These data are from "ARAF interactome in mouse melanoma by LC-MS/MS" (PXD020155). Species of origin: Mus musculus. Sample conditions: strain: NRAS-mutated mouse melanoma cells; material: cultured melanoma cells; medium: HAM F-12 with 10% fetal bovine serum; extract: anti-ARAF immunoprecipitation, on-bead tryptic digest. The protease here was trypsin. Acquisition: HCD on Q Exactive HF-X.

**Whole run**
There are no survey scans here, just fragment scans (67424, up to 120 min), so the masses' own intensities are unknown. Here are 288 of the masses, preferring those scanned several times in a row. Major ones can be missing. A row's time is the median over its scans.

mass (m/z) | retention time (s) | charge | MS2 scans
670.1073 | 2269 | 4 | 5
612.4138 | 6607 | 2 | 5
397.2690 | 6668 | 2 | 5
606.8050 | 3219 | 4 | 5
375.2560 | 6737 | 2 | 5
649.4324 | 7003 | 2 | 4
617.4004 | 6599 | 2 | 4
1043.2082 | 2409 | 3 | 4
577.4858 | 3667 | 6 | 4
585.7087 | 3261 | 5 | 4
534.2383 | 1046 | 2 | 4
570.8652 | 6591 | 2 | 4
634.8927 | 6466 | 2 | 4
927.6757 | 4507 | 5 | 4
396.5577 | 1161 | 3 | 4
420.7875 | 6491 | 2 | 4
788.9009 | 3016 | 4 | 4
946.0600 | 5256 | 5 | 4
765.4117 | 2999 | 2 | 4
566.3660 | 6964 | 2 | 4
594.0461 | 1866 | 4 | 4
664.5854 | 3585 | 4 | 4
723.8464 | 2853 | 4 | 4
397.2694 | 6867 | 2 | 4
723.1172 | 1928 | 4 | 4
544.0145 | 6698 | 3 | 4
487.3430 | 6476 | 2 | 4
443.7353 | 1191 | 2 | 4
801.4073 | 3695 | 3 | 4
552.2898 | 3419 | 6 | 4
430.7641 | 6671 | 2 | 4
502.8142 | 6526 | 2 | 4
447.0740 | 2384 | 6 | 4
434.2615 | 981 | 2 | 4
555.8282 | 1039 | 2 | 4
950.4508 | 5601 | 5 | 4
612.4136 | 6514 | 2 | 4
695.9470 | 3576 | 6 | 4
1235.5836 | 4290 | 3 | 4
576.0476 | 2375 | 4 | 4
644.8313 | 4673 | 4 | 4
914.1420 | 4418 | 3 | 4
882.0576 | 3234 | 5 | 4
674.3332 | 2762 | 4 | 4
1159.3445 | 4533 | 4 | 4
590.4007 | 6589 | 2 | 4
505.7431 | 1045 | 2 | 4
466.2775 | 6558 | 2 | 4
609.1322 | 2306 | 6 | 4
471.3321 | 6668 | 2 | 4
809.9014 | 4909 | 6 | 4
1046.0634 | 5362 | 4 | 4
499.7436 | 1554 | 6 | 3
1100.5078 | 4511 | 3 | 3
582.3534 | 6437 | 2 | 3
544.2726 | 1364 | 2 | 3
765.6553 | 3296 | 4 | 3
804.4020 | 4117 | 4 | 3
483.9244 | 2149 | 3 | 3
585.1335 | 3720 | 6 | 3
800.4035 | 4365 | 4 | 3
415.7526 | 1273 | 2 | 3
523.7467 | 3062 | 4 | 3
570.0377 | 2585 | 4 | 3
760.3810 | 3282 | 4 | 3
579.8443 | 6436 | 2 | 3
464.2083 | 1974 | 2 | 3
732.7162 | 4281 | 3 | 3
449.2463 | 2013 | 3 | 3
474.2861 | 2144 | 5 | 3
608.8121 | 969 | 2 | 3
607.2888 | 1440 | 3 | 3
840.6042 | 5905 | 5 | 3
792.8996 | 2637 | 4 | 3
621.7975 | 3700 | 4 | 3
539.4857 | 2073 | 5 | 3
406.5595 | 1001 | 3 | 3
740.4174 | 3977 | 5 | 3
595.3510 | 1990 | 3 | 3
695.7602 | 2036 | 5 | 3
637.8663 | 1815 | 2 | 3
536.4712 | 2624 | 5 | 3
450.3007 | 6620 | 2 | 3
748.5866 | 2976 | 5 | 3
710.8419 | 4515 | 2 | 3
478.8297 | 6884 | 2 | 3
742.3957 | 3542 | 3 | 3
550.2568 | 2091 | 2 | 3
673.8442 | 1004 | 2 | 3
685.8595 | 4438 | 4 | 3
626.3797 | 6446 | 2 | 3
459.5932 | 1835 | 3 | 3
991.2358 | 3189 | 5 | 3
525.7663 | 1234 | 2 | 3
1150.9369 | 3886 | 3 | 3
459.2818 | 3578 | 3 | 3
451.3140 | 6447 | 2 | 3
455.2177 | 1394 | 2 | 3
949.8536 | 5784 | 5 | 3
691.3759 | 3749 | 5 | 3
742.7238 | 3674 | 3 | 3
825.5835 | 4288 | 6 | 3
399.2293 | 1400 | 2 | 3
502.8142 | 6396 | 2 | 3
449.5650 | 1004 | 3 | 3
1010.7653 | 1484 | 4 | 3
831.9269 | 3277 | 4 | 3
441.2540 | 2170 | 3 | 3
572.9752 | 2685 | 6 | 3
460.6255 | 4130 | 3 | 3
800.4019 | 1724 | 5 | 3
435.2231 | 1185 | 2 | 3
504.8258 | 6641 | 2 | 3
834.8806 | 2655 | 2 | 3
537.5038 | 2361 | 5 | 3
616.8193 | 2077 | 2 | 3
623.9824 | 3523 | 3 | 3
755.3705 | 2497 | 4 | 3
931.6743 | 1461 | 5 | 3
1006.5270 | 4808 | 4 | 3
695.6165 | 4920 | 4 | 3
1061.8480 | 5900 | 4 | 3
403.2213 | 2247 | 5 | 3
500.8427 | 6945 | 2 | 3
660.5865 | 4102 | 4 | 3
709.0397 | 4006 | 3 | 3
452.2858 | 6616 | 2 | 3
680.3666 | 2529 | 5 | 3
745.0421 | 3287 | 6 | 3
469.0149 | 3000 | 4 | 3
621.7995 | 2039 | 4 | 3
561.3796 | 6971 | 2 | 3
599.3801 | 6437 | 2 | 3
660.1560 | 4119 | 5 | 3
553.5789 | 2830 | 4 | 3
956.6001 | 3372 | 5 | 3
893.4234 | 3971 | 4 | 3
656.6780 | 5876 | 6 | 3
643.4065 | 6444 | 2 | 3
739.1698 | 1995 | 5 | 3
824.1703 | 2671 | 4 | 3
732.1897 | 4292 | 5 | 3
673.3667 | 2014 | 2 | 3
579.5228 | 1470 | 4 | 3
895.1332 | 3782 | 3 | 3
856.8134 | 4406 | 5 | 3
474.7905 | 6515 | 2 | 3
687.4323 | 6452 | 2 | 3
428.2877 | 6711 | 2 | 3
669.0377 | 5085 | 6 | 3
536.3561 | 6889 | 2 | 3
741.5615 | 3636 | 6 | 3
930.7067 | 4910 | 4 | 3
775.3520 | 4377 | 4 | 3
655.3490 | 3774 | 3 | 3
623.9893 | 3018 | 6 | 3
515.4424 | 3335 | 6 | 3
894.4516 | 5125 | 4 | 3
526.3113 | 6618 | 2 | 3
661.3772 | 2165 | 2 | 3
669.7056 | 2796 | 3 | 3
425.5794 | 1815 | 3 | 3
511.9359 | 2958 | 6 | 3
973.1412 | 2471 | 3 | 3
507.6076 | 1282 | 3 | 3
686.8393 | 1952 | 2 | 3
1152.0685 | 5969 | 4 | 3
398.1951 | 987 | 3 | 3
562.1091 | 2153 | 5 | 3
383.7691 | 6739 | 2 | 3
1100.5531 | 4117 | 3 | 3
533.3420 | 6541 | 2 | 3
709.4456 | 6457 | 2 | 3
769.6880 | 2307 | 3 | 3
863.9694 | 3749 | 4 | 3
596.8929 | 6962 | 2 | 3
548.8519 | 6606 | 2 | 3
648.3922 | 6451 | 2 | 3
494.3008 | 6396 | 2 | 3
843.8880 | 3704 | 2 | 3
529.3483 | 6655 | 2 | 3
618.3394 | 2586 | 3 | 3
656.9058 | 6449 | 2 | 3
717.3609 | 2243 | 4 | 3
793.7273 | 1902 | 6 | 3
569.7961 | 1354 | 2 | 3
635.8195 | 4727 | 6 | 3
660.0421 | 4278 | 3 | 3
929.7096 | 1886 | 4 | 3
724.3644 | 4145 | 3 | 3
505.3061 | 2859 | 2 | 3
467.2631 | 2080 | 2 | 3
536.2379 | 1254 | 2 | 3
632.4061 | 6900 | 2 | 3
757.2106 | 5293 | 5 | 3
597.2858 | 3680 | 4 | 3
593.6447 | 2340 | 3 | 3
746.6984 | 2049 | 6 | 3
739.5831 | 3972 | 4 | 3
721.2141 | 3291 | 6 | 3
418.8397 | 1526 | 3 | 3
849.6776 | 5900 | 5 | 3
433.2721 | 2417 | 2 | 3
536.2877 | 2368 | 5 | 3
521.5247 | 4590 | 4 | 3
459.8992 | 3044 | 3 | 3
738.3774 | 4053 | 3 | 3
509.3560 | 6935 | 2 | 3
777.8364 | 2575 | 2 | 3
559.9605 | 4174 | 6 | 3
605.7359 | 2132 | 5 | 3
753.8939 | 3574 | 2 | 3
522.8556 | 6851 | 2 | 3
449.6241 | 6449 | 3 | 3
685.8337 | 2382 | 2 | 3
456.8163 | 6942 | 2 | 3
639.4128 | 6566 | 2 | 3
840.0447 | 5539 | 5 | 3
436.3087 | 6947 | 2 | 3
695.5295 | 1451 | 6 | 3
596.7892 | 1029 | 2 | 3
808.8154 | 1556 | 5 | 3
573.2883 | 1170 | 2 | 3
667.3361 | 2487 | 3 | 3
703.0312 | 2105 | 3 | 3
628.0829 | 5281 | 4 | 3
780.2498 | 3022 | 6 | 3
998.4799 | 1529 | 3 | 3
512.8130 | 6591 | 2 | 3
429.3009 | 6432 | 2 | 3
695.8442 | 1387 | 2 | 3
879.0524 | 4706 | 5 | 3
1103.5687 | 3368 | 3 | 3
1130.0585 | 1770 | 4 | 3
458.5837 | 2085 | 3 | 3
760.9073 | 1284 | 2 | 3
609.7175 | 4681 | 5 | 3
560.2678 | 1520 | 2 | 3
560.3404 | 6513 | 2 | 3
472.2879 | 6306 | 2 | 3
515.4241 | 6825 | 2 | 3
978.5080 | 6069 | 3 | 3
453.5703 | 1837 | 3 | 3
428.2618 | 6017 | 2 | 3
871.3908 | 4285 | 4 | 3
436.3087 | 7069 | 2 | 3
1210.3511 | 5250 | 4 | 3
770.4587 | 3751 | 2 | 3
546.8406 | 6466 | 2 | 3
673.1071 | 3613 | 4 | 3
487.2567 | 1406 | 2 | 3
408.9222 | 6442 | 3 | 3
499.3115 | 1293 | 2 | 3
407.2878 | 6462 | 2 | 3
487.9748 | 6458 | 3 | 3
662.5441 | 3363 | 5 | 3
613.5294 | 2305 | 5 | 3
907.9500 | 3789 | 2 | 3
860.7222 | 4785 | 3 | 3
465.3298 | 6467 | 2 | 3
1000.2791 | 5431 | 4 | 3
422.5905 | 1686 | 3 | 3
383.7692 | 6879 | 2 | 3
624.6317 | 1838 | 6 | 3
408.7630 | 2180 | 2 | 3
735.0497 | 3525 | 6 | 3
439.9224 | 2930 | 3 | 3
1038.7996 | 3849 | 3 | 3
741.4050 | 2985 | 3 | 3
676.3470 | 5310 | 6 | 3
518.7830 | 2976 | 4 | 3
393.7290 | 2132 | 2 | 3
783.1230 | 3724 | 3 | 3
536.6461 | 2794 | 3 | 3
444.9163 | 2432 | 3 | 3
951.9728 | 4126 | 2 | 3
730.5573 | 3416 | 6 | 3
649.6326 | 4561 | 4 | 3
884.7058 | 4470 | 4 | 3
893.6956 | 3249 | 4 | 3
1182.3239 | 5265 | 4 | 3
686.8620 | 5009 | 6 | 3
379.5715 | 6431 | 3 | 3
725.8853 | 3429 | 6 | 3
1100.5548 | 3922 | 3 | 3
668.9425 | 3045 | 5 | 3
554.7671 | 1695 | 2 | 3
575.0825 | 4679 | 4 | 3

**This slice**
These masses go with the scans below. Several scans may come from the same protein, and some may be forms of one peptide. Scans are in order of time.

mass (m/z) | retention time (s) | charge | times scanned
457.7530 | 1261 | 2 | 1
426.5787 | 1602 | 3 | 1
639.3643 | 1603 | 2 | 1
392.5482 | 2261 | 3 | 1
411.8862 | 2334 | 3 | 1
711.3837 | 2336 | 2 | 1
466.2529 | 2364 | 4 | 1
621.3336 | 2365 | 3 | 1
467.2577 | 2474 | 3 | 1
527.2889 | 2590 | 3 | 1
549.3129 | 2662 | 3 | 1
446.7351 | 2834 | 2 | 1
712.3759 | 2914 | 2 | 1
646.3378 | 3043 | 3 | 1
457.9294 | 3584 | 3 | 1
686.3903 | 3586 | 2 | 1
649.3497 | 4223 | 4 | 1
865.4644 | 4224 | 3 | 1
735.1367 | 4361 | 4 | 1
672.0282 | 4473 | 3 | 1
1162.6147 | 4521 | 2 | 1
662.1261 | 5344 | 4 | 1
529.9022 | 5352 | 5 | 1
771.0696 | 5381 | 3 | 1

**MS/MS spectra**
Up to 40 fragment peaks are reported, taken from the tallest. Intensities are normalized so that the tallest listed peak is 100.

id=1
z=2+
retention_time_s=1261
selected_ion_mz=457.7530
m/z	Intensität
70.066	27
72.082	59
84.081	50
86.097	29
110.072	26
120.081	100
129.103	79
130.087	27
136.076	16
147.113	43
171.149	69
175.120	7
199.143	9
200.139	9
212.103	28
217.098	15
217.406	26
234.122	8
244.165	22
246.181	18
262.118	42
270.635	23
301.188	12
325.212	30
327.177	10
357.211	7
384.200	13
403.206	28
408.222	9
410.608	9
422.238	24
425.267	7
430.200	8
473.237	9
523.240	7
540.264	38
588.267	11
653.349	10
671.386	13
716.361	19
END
Putative IDs:
  VVKDYYK	very high, 98%
Fragment annotation: y1 147.11, y3 473.24, y4 588.27, y5 716.36, y6^2+ 408.22, b2 199.14, y1-H2O 129.10, y1-NH3 130.09, a2 171.15, imm. V 72.08, imm. K-NH3 84.08, imm. Y 136.08

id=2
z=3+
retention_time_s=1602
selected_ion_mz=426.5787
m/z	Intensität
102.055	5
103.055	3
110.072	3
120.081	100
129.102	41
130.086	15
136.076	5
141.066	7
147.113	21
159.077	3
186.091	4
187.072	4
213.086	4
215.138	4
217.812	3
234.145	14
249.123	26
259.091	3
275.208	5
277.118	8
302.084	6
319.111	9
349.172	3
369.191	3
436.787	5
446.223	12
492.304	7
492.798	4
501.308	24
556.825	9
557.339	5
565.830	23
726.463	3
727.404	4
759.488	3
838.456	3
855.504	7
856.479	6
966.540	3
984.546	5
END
Putative IDs:
  FEELNRTLKK	very high, 99%
Fragment annotation: y1 147.11, y2 275.21, y6 759.49, y7^2+ 436.79, y8^2+ 501.31, y9^2+ 565.83, b2 277.12, y1-H2O 129.10, y1-NH3 130.09, y8-H2O^2+ 492.30, y8-NH3^2+ 492.80, y9-H2O^2+ 556.83, a2 249.12, internal TL 215.14, internal EE 259.09, imm. E 102.06, imm. F 120.08

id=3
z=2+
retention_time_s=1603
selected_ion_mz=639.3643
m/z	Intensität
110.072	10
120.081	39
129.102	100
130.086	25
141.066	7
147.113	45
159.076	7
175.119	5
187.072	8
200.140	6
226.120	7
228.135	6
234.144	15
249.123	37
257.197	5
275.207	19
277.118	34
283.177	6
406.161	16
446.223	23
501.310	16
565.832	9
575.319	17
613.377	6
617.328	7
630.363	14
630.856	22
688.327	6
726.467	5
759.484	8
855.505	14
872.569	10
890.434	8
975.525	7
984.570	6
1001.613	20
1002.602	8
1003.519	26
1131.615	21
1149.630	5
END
The same neutral mass as scan 2, in a different charge state and at about the same time. The peaks in common include scan 2's b2, y1, y2, y6, y8^2+ and y9^2+.
Putative IDs:
  FEELNRTLKK	very high, 99%
Fragment annotation: y1 147.11, y2 275.21, y6 759.48, y7 872.57, y8 1001.61, y8^2+ 501.31, y9^2+ 565.83, b2 277.12, b3 406.16, b7 890.43, b8 1003.52, b9 1131.62, y1-H2O 129.10, y1-NH3 130.09, y2-H2O 257.20, a2 249.12, a8 975.53, precursor-H2O^2+ 630.36, precursor-NH3^2+ 630.86, internal LN-CO 200.14, internal LN 228.14, imm. F 120.08

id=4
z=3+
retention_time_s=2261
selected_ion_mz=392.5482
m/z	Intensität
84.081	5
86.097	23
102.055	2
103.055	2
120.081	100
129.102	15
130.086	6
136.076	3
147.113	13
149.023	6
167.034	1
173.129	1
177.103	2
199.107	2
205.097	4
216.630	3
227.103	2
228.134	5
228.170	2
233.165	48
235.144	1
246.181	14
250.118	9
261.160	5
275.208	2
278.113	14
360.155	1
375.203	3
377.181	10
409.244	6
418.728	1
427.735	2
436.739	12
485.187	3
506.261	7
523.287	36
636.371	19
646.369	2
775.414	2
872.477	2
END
Putative IDs:
  FGVPEEEIKK	very high, 99%
Fragment annotation: y1 147.11, y2 275.21, y5 646.37, y6 775.41, y7 872.48, y7^2+ 436.74, b2 205.10, y1-H2O 129.10, y1-NH3 130.09, y7-H2O^2+ 427.74, b9-H2O^2+ 506.26, a2 177.10, internal PE-CO 199.11, internal PE 227.10, internal PEEE 485.19, imm. K-NH3 84.08, imm. L/I 86.10, imm. E 102.06, imm. F 120.08

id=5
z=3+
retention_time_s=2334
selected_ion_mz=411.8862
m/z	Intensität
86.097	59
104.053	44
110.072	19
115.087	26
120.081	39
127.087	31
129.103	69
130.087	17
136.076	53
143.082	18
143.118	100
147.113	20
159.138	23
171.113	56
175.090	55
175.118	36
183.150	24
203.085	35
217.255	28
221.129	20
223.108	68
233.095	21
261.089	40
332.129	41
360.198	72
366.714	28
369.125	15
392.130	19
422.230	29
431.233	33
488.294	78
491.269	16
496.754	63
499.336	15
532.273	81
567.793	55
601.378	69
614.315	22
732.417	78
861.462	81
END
Putative IDs:
  VAAMEMLKGQR	very high, 99%
Fragment annotation: y1 175.12, y3 360.20, y4 488.29, y5 601.38, y6 732.42, y6^2+ 366.71, y7 861.46, y7^2+ 431.23, y8^2+ 496.75, y9^2+ 532.27, y10^2+ 567.79, b2 171.11, y7-H2O^2+ 422.23, a2 143.12, internal AA-CO 115.09, internal AA 143.08, internal AM-CO 175.09, internal AM 203.09, internal ME-CO 233.10, internal ME 261.09, internal AME 332.13, internal MEM 392.13, imm. L/I 86.10, imm. M 104.05

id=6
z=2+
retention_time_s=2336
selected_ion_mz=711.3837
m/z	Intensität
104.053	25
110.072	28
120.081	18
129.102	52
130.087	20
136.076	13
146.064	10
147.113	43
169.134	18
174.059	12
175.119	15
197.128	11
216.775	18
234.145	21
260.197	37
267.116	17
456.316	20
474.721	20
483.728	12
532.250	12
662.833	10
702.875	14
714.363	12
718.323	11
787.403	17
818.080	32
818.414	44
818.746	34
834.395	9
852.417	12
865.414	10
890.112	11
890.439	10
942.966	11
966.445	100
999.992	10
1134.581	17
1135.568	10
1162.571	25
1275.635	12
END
Putative IDs:
  RLMYNSSNPVLK	high, 90%
Fragment annotation: y1 147.11, y2 260.20, y4 456.32, b7 852.42, b8 966.45, b8^2+ 483.73, b9^2+ 532.25, b10 1162.57, b11 1275.64, y1-H2O 129.10, y1-NH3 130.09, y10-H2O 1134.58, y10-NH3 1135.57, b7-H2O 834.40, b8-H2O^2+ 474.72, precursor-NH3^2+ 702.88, internal PV-CO 169.13, internal PV 197.13, imm. M 104.05, imm. Y 136.08

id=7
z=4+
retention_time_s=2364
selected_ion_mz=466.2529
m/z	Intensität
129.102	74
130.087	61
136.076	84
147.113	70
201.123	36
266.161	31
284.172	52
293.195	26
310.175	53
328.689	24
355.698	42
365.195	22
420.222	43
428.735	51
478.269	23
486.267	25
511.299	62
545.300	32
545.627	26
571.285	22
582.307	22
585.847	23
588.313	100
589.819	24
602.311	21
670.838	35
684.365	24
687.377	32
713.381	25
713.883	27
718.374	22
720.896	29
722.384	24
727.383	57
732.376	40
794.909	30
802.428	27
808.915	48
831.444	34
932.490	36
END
Putative IDs:
  VEDRAIFVTDRHLYK	very high, 99%
Fragment annotation: y1 147.11, y2 310.18, y7 932.49, y9^2+ 589.82, y13^3+ 545.30, y14^3+ 588.31, b5 571.29, b6 684.37, b7 831.44, y1-H2O 129.10, y1-NH3 130.09, a2 201.12, imm. Y 136.08

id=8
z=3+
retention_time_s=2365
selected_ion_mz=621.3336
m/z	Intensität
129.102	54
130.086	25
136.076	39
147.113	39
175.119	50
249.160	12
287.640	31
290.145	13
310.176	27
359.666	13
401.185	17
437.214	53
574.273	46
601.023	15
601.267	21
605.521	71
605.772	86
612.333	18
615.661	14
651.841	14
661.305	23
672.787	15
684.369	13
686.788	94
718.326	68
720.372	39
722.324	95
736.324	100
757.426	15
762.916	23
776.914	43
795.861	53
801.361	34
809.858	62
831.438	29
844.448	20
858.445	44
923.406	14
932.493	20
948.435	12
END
The same neutral mass as scan 7, at another charge and at about the same time. Recurring here: that scan's b6, b7, y1, y2 and y7.
Putative IDs:
  VEDRAIFVTDRHLYK	very high, 99%
Fragment annotation: y1 147.11, y2 310.18, y7 932.49, b6 684.37, b7 831.44, b11^2+ 651.84, b12^2+ 720.37, b13^2+ 776.91, b14^2+ 858.45, y1-H2O 129.10, y1-NH3 130.09, precursor-NH3^3+ 615.66, imm. Y 136.08

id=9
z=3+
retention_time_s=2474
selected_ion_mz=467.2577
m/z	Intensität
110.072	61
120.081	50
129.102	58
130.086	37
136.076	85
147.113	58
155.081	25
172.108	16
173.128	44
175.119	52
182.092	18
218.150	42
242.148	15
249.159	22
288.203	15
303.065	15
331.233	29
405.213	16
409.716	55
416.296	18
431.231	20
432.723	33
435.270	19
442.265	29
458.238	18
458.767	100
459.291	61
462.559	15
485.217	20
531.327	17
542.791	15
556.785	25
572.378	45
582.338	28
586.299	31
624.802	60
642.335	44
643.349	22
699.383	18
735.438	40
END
Putative IDs:
  VARRYGDFFIR	high, 90%
Fragment annotation: y1 175.12, y2 288.20, y3 435.27, y4 582.34, b7^2+ 409.72, b9^2+ 556.79, y10-NH3^2+ 642.34, imm. F 120.08, imm. Y 136.08

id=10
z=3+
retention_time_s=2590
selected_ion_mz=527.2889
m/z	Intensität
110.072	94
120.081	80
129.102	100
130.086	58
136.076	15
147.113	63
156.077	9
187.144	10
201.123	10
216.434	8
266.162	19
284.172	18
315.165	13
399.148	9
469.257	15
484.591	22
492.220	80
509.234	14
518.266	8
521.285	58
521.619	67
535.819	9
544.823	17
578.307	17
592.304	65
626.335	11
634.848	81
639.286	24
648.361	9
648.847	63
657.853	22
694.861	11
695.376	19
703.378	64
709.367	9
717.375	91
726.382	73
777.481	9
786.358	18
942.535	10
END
Putative IDs:
  RYGDFFIRQIHK	very high, 99%
Fragment annotation: y1 147.11, y2 284.17, y8^2+ 544.82, b4 492.22, b5 639.29, b6 786.36, b9^2+ 592.30, b10^2+ 648.85, b11^2+ 717.38, y1-H2O 129.10, y1-NH3 130.09, y2-H2O 266.16, y11-H2O^2+ 703.38, precursor-H2O^3+ 521.29, imm. H 110.07, imm. F 120.08, imm. Y 136.08, precursor-H2O^3+ isotope 521.62

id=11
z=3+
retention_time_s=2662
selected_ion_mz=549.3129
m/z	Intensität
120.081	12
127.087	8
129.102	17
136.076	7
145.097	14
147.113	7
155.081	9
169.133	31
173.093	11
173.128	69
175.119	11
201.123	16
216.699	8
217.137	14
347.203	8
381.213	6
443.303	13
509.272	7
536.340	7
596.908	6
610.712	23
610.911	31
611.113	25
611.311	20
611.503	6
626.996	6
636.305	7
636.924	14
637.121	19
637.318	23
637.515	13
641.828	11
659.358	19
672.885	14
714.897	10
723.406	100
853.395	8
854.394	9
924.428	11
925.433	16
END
Putative IDs:
  TVTGTDADLRRLSLK	high, 90%
Fragment annotation: y1 147.11, y7^2+ 443.30, y9^2+ 536.34, y12^2+ 672.89, y13^2+ 723.41, b2 201.12, y1-H2O 129.10, y13-NH3^2+ 714.90, a2 173.13

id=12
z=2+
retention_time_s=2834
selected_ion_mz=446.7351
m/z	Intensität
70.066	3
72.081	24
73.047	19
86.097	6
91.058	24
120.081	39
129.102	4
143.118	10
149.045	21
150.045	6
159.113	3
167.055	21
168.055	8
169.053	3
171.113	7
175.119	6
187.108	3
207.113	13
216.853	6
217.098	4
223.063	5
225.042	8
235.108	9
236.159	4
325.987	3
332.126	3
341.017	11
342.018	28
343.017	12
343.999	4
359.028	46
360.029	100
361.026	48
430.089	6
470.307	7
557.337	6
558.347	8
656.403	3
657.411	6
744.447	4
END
Putative IDs:
  VAAMEMLK	low, 60%
Fragment annotation: b2 171.11, y1-H2O 129.10, a2 143.12, imm. V 72.08, imm. L/I 86.10

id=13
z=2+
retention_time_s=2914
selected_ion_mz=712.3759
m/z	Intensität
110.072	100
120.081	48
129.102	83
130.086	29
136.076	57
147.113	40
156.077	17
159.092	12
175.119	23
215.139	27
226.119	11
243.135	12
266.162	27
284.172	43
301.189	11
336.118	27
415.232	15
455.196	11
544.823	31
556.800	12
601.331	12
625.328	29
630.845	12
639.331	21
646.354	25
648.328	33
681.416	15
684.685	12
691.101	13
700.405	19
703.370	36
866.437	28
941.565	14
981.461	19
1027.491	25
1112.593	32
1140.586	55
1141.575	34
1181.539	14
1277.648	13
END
Relative to scan 10, the neutral mass is about 156.11 Da lighter. The peaks in common include that scan's y1, y2 and y8^2+. Moved by the same mass, divided by the ion's charge: that scan's b4 to 336.12 (b3 here), b11^2+ to 639.33 (b10^2+ here).
Putative IDs:
  YGDFFIRQIHK	very high, 99%
Fragment annotation: y1 147.11, y2 284.17, y5 681.42, y7 941.57, y8^2+ 544.82, y10^2+ 630.85, b3 336.12, b8 1027.49, b9 1140.59, b10 1277.65, b10^2+ 639.33, y1-H2O 129.10, y1-NH3 130.09, y2-H2O 266.16, a9 1112.59, precursor-H2O^2+ 703.37, imm. H 110.07, imm. F 120.08, imm. Y 136.08
Looks chimeric with: ELAEDGYSGVEVR, 2+, precursor 712.34. Ions: y1 175.12, b2 243.14, y6 646.35, y8 866.44, y9 981.46, y11 1181.54

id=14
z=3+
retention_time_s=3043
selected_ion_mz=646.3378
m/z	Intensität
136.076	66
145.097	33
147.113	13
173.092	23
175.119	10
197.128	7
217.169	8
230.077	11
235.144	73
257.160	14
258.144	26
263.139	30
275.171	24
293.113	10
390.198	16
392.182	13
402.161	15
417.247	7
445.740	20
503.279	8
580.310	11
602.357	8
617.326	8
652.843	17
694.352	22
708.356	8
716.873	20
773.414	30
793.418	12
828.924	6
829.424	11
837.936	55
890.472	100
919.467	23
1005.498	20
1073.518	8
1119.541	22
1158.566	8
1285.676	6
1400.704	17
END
Putative IDs:
  VYELQASRVSSDVIDQK	very high, 99%
Fragment annotation: y1 147.11, y2 275.17, y3 390.20, y4 503.28, y11^2+ 617.33, y12^2+ 652.84, y13^2+ 716.87, y14^2+ 773.41, y15^2+ 837.94, y16^2+ 919.47, b2 263.14, b3 392.18, y2-H2O 257.16, y2-NH3 258.14, y13-NH3^2+ 708.36, y15-H2O^2+ 828.92, y15-NH3^2+ 829.42, a2 235.14, internal YE 293.11, imm. Y 136.08
Looks chimeric with: TANDPVNYLER, 2+, precursor 646.32. Ions: b2 173.09, y1 175.12, b4 402.16, y3 417.25, y4 580.31, y5 694.35, y6 793.42, y7 890.47, y8 1005.50, y9 1119.54

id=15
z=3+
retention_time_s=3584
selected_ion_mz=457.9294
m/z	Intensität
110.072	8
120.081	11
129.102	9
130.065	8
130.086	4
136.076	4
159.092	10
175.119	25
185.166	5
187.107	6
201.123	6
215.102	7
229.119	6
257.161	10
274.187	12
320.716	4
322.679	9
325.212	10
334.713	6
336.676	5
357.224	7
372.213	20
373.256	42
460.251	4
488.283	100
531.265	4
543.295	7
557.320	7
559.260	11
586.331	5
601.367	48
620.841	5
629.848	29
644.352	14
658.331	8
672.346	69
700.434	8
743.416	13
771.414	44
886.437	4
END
Putative IDs:
  LSRWEVIDVVR	very high, 99%
Fragment annotation: y1 175.12, y2 274.19, y3 373.26, y4 488.28, y5 601.37, y6 700.43, y9^2+ 586.33, y10^2+ 629.85, b2 201.12, b3 357.22, b5 672.35, b5^2+ 336.68, b6 771.41, y2-NH3 257.16, y10-H2O^2+ 620.84, a5 644.35, a6 743.42, internal DV-CO 187.11, internal DV 215.10, internal EV 229.12, internal SRWE 559.26, imm. W 159.09

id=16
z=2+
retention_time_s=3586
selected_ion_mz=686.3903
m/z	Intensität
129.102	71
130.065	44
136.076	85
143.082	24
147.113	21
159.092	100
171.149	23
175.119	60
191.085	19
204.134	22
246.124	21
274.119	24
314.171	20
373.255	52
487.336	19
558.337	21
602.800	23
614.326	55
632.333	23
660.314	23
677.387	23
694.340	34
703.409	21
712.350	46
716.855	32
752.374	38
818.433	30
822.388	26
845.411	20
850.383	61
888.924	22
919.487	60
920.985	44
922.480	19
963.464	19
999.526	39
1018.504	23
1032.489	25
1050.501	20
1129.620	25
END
Putative IDs:
  LSRWEVIDVVR	low, 60%
Fragment annotation: y1 175.12, y3 373.26, b8 999.53, precursor-H2O^2+ 677.39, imm. W 159.09
Looks chimeric with: SMPPSLETSPITDTDLAKR, 3+, precursor 687.02. Ions: y4 487.34, y6 703.41, y7 818.43, y8 919.49, y10 1129.62

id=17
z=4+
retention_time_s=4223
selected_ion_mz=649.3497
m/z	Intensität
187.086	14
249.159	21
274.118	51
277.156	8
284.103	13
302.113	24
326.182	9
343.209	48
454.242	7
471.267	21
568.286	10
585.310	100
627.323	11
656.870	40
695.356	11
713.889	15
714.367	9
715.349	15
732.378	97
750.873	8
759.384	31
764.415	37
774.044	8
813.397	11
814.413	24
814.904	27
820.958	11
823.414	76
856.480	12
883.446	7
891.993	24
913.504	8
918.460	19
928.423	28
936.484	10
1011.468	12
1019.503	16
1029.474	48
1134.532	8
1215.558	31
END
Putative IDs:
  YIMQYIAAITNPSQRAEIERVK	high, 90%
Fragment annotation: y11^2+ 656.87, y12^2+ 713.89, y13^2+ 764.42, y14^2+ 820.96, y15^2+ 856.48, y16^2+ 891.99, b2 277.16, b7 883.45, a2 249.16

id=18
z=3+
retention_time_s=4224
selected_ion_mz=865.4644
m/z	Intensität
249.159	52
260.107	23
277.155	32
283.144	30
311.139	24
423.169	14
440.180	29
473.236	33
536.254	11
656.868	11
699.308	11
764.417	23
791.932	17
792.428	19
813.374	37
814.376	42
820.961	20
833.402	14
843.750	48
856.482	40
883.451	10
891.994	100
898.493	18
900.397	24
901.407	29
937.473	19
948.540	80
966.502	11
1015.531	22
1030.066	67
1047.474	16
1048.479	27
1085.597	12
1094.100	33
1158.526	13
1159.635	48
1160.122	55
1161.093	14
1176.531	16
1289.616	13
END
Same neutral mass as scan 17, at another charge and at about the same time. The peaks in common include that scan's b2, b7, y11^2+, y13^2+, y14^2+, y15^2+ and y16^2+.
Putative IDs:
  YIMQYIAAITNPSQRAEIERVK	high, 90%
Fragment annotation: y11^2+ 656.87, y13^2+ 764.42, y14^2+ 820.96, y15^2+ 856.48, y16^2+ 891.99, y17^2+ 948.54, y18^2+ 1030.07, y19^2+ 1094.10, y20^2+ 1159.64, b2 277.16, b4 536.25, b5 699.31, b7 883.45, y19-NH3^2+ 1085.60, a2 249.16, internal MQ 260.11, internal MQY 423.17
Looks chimeric with: YFEIQFSPGGEPDGGK, 2+, precursor 864.40. Ions: b2 311.14, b3 440.18, y5 473.24, y9 813.37, y11 1047.47

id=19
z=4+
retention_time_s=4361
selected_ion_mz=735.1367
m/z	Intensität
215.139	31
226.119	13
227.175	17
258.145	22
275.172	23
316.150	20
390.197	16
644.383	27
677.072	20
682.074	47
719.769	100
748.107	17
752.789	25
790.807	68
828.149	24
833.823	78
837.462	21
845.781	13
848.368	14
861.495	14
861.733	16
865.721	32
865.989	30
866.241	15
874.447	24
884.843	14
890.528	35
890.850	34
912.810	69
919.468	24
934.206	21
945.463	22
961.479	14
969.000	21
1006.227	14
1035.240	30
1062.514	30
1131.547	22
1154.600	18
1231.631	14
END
Putative IDs:
  TVSDLIDQKVYELQASRVSSDVIDQK selected as M+1	low, 60%
Fragment annotation: y2 275.17, y3 390.20, y16^2+ 919.47, y17^2+ 969.00, y20^2+ 1154.60, y24^3+ 912.81, y2-NH3 258.15

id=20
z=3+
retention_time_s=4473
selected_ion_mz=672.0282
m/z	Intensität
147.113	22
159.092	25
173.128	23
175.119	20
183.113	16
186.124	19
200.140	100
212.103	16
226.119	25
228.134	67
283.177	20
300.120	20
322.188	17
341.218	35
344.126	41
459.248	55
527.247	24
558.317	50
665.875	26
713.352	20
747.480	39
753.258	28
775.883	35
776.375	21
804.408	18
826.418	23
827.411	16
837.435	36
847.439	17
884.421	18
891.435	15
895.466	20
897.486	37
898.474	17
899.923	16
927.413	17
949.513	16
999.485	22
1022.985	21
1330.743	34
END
Putative IDs:
  NLIPMDPNGLSDPYVKLK	high, 90%
Fragment annotation: y1 147.11, y6 747.48, y12 1330.74, y12^2+ 665.88, y15^2+ 837.44, b2 228.13, b3 341.22, a2 200.14, internal SDP 300.12, internal PMD 344.13

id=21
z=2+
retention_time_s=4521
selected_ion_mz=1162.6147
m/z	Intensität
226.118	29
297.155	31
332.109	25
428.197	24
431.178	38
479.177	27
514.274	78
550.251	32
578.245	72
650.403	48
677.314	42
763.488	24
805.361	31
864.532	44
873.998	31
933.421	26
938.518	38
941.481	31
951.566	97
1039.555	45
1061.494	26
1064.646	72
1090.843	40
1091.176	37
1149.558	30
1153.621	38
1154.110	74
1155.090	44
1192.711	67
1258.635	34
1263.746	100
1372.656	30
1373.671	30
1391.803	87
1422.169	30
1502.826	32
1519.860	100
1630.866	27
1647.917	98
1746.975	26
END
Putative IDs:
  VFSDEVQQQAQLSTIRSFLK	very high, 99%
Fragment annotation: y5 650.40, y6 763.49, y7 864.53, y8 951.57, y9 1064.65, y10 1192.71, y11 1263.75, y12 1391.80, y13 1519.86, y14 1647.92, y15 1746.98, y15^2+ 874.00, y16^2+ 938.52, y18^2+ 1039.56, b5 578.25, b6 677.31, b8 933.42, b9 1061.49, b12 1373.67, y13-NH3 1502.83, a5 550.25, precursor-H2O^2+ 1153.62, precursor-NH3^2+ 1154.11, internal SDE 332.11, internal SDEV 431.18, internal FSDE 479.18

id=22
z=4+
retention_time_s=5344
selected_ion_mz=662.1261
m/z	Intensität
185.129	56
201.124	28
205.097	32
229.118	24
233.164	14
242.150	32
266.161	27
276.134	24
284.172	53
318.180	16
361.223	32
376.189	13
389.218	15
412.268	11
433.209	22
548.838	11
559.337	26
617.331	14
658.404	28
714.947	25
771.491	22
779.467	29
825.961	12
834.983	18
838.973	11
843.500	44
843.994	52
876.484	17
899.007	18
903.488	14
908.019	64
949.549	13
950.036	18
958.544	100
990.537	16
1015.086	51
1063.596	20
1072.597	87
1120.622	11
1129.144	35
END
Putative IDs:
  LAGFLDLTEQEFRIQLLVFKHK	very high, 99%
Fragment annotation: y2 284.17, y3 412.27, y4 559.34, y5 658.40, y6 771.49, y11^2+ 714.95, y12^2+ 779.47, y13^2+ 843.50, y14^2+ 908.02, y15^2+ 958.54, y16^2+ 1015.09, y17^2+ 1072.60, y18^2+ 1129.14, b2 185.13, b3 242.15, b4 389.22, b6 617.33, y2-H2O 266.16, y13-NH3^2+ 834.98, y14-H2O^2+ 899.01, y15-NH3^2+ 950.04, y17-H2O^2+ 1063.60, y18-NH3^2+ 1120.62, a4 361.22, internal LD-CO 201.12, internal GF 205.10, internal LD 229.12, internal AGF 276.13, internal GFL 318.18, internal FLD 376.19, internal GFLD 433.21, y13^2+ isotope 843.99

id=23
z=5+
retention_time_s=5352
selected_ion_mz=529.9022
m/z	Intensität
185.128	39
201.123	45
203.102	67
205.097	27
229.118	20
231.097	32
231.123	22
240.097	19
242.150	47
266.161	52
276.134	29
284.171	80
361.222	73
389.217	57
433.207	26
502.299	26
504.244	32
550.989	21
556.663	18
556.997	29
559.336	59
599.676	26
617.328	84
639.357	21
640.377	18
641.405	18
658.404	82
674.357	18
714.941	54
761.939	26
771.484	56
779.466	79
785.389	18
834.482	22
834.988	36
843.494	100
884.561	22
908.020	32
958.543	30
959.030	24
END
The same neutral mass as scan 22, in a different charge state and at about the same time. Recurring here: that scan's y4, y5, y6, y11^2+, y12^2+, y13^2+, y14^2+ and y15^2+.
Putative IDs:
  LAGFLDLTEQEFRIQLLVFKHK	very high, 99%
Fragment annotation: y2 284.17, y4 559.34, y5 658.40, y6 771.48, y7 884.56, y10^2+ 641.41, y11^2+ 714.94, y12^2+ 779.47, y13^2+ 843.49, y14^2+ 908.02, y15^2+ 958.54, y15^3+ 639.36, b2 185.13, b3 242.15, b4 389.22, b5 502.30, b6 617.33, y2-H2O 266.16, y13-H2O^2+ 834.48, y13-NH3^2+ 834.99, a4 361.22, internal LD-CO 201.12, internal TE-CO 203.10, internal GF 205.10, internal LD 229.12, internal TE 231.10, internal AGF 276.13, internal GFLD 433.21

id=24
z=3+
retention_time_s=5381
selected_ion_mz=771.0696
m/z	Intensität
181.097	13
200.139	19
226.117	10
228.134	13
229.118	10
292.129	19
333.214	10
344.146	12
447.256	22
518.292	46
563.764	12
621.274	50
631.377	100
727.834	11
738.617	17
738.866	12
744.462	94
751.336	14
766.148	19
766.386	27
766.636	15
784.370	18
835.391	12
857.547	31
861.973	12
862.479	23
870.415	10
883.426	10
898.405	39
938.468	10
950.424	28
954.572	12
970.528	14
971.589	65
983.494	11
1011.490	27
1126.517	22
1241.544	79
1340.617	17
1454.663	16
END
Putative IDs:
  YQSRESFLDDVNLILANSVK	very high, 99%
Fragment annotation: y3 333.21, y4 447.26, y5 518.29, y6 631.38, y7 744.46, y8 857.55, y9 971.59, b2 292.13, b6 751.34, b7 898.41, b8 1011.49, b9 1126.52, b9^2+ 563.76, b10 1241.54, b10^2+ 621.27, b11 1340.62, b12 1454.66, b12^2+ 727.83, b13^2+ 784.37, a7 870.42, a8 983.49, internal NL-CO 200.14, internal NL 228.13, internal LD 229.12, internal LDD 344.15

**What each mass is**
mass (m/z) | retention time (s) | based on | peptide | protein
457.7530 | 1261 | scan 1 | VVKDYYK | Taf1
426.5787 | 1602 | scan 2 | FEELNRTLKK | Eif3l
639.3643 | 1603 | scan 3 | FEELNRTLKK | Eif3l
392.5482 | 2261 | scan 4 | FGVPEEEIKK | Taf1
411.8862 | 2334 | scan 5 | VAAMEMLKGQR | Myo1d
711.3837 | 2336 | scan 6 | RLMYNSSNPVLK | Myo1d
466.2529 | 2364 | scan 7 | VEDRAIFVTDRHLYK | Myo1d
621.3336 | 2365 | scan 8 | VEDRAIFVTDRHLYK | Myo1d
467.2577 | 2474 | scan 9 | VARRYGDFFIR | Eif3l
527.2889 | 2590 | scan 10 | RYGDFFIRQIHK | Eif3l
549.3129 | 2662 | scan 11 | TVTGTDADLRRLSLK | Taf1
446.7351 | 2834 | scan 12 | VAAMEMLK (uncertain) | Myo1d, if the peptide is right
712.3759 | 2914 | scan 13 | YGDFFIRQIHK | Eif3l
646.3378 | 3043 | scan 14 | VYELQASRVSSDVIDQK | Eif3l
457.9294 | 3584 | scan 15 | LSRWEVIDVVR | Taf1
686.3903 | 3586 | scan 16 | LSRWEVIDVVR (uncertain) | Taf1, if the peptide is right
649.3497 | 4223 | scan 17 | YIMQYIAAITNPSQRAEIERVK | Myo1d
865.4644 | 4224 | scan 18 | YIMQYIAAITNPSQRAEIERVK | Myo1d
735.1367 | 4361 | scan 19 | TVSDLIDQKVYELQASRVSSDVIDQK selected as M+1 (uncertain) | Eif3l, if the peptide is right
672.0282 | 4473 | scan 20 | NLIPMDPNGLSDPYVKLK | Prkca (or a close relative)
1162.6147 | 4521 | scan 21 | VFSDEVQQQAQLSTIRSFLK | Eif3l
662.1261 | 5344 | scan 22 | LAGFLDLTEQEFRIQLLVFKHK | Eif3l
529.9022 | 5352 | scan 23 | LAGFLDLTEQEFRIQLLVFKHK | Eif3l
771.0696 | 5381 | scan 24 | YQSRESFLDDVNLILANSVK | Taf1

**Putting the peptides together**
- Scans 1, 4, 11, 15 and 24: 5 peptides of Transcription initiation factor TFIID subunit 1 (Taf1, Q80UV9). These scans cover residues 1008-1022, 1031-1051, 1434-1440 and 1583-1602 of its 1891 residues. Scan 16 may belong here too.
- Scans 2, 3, 9, 10, 13, 14, 21, 22 and 23: 7 peptides of Eukaryotic translation initiation factor 3 subunit L (Eif3l, Q8QZY1). These scans cover residues 71-87, 446-465, 475-496 and 535-559 of its 564 residues. Scan 19 may belong here too.
- Scans 5, 6, 7, 8, 17 and 18: 4 peptides of Unconventional myosin-Id (Myo1d, Q5SYD0). These scans cover residues 114-135, 533-544, 804-814 and 872-886 of its 1006 residues. Scan 12 may belong here too.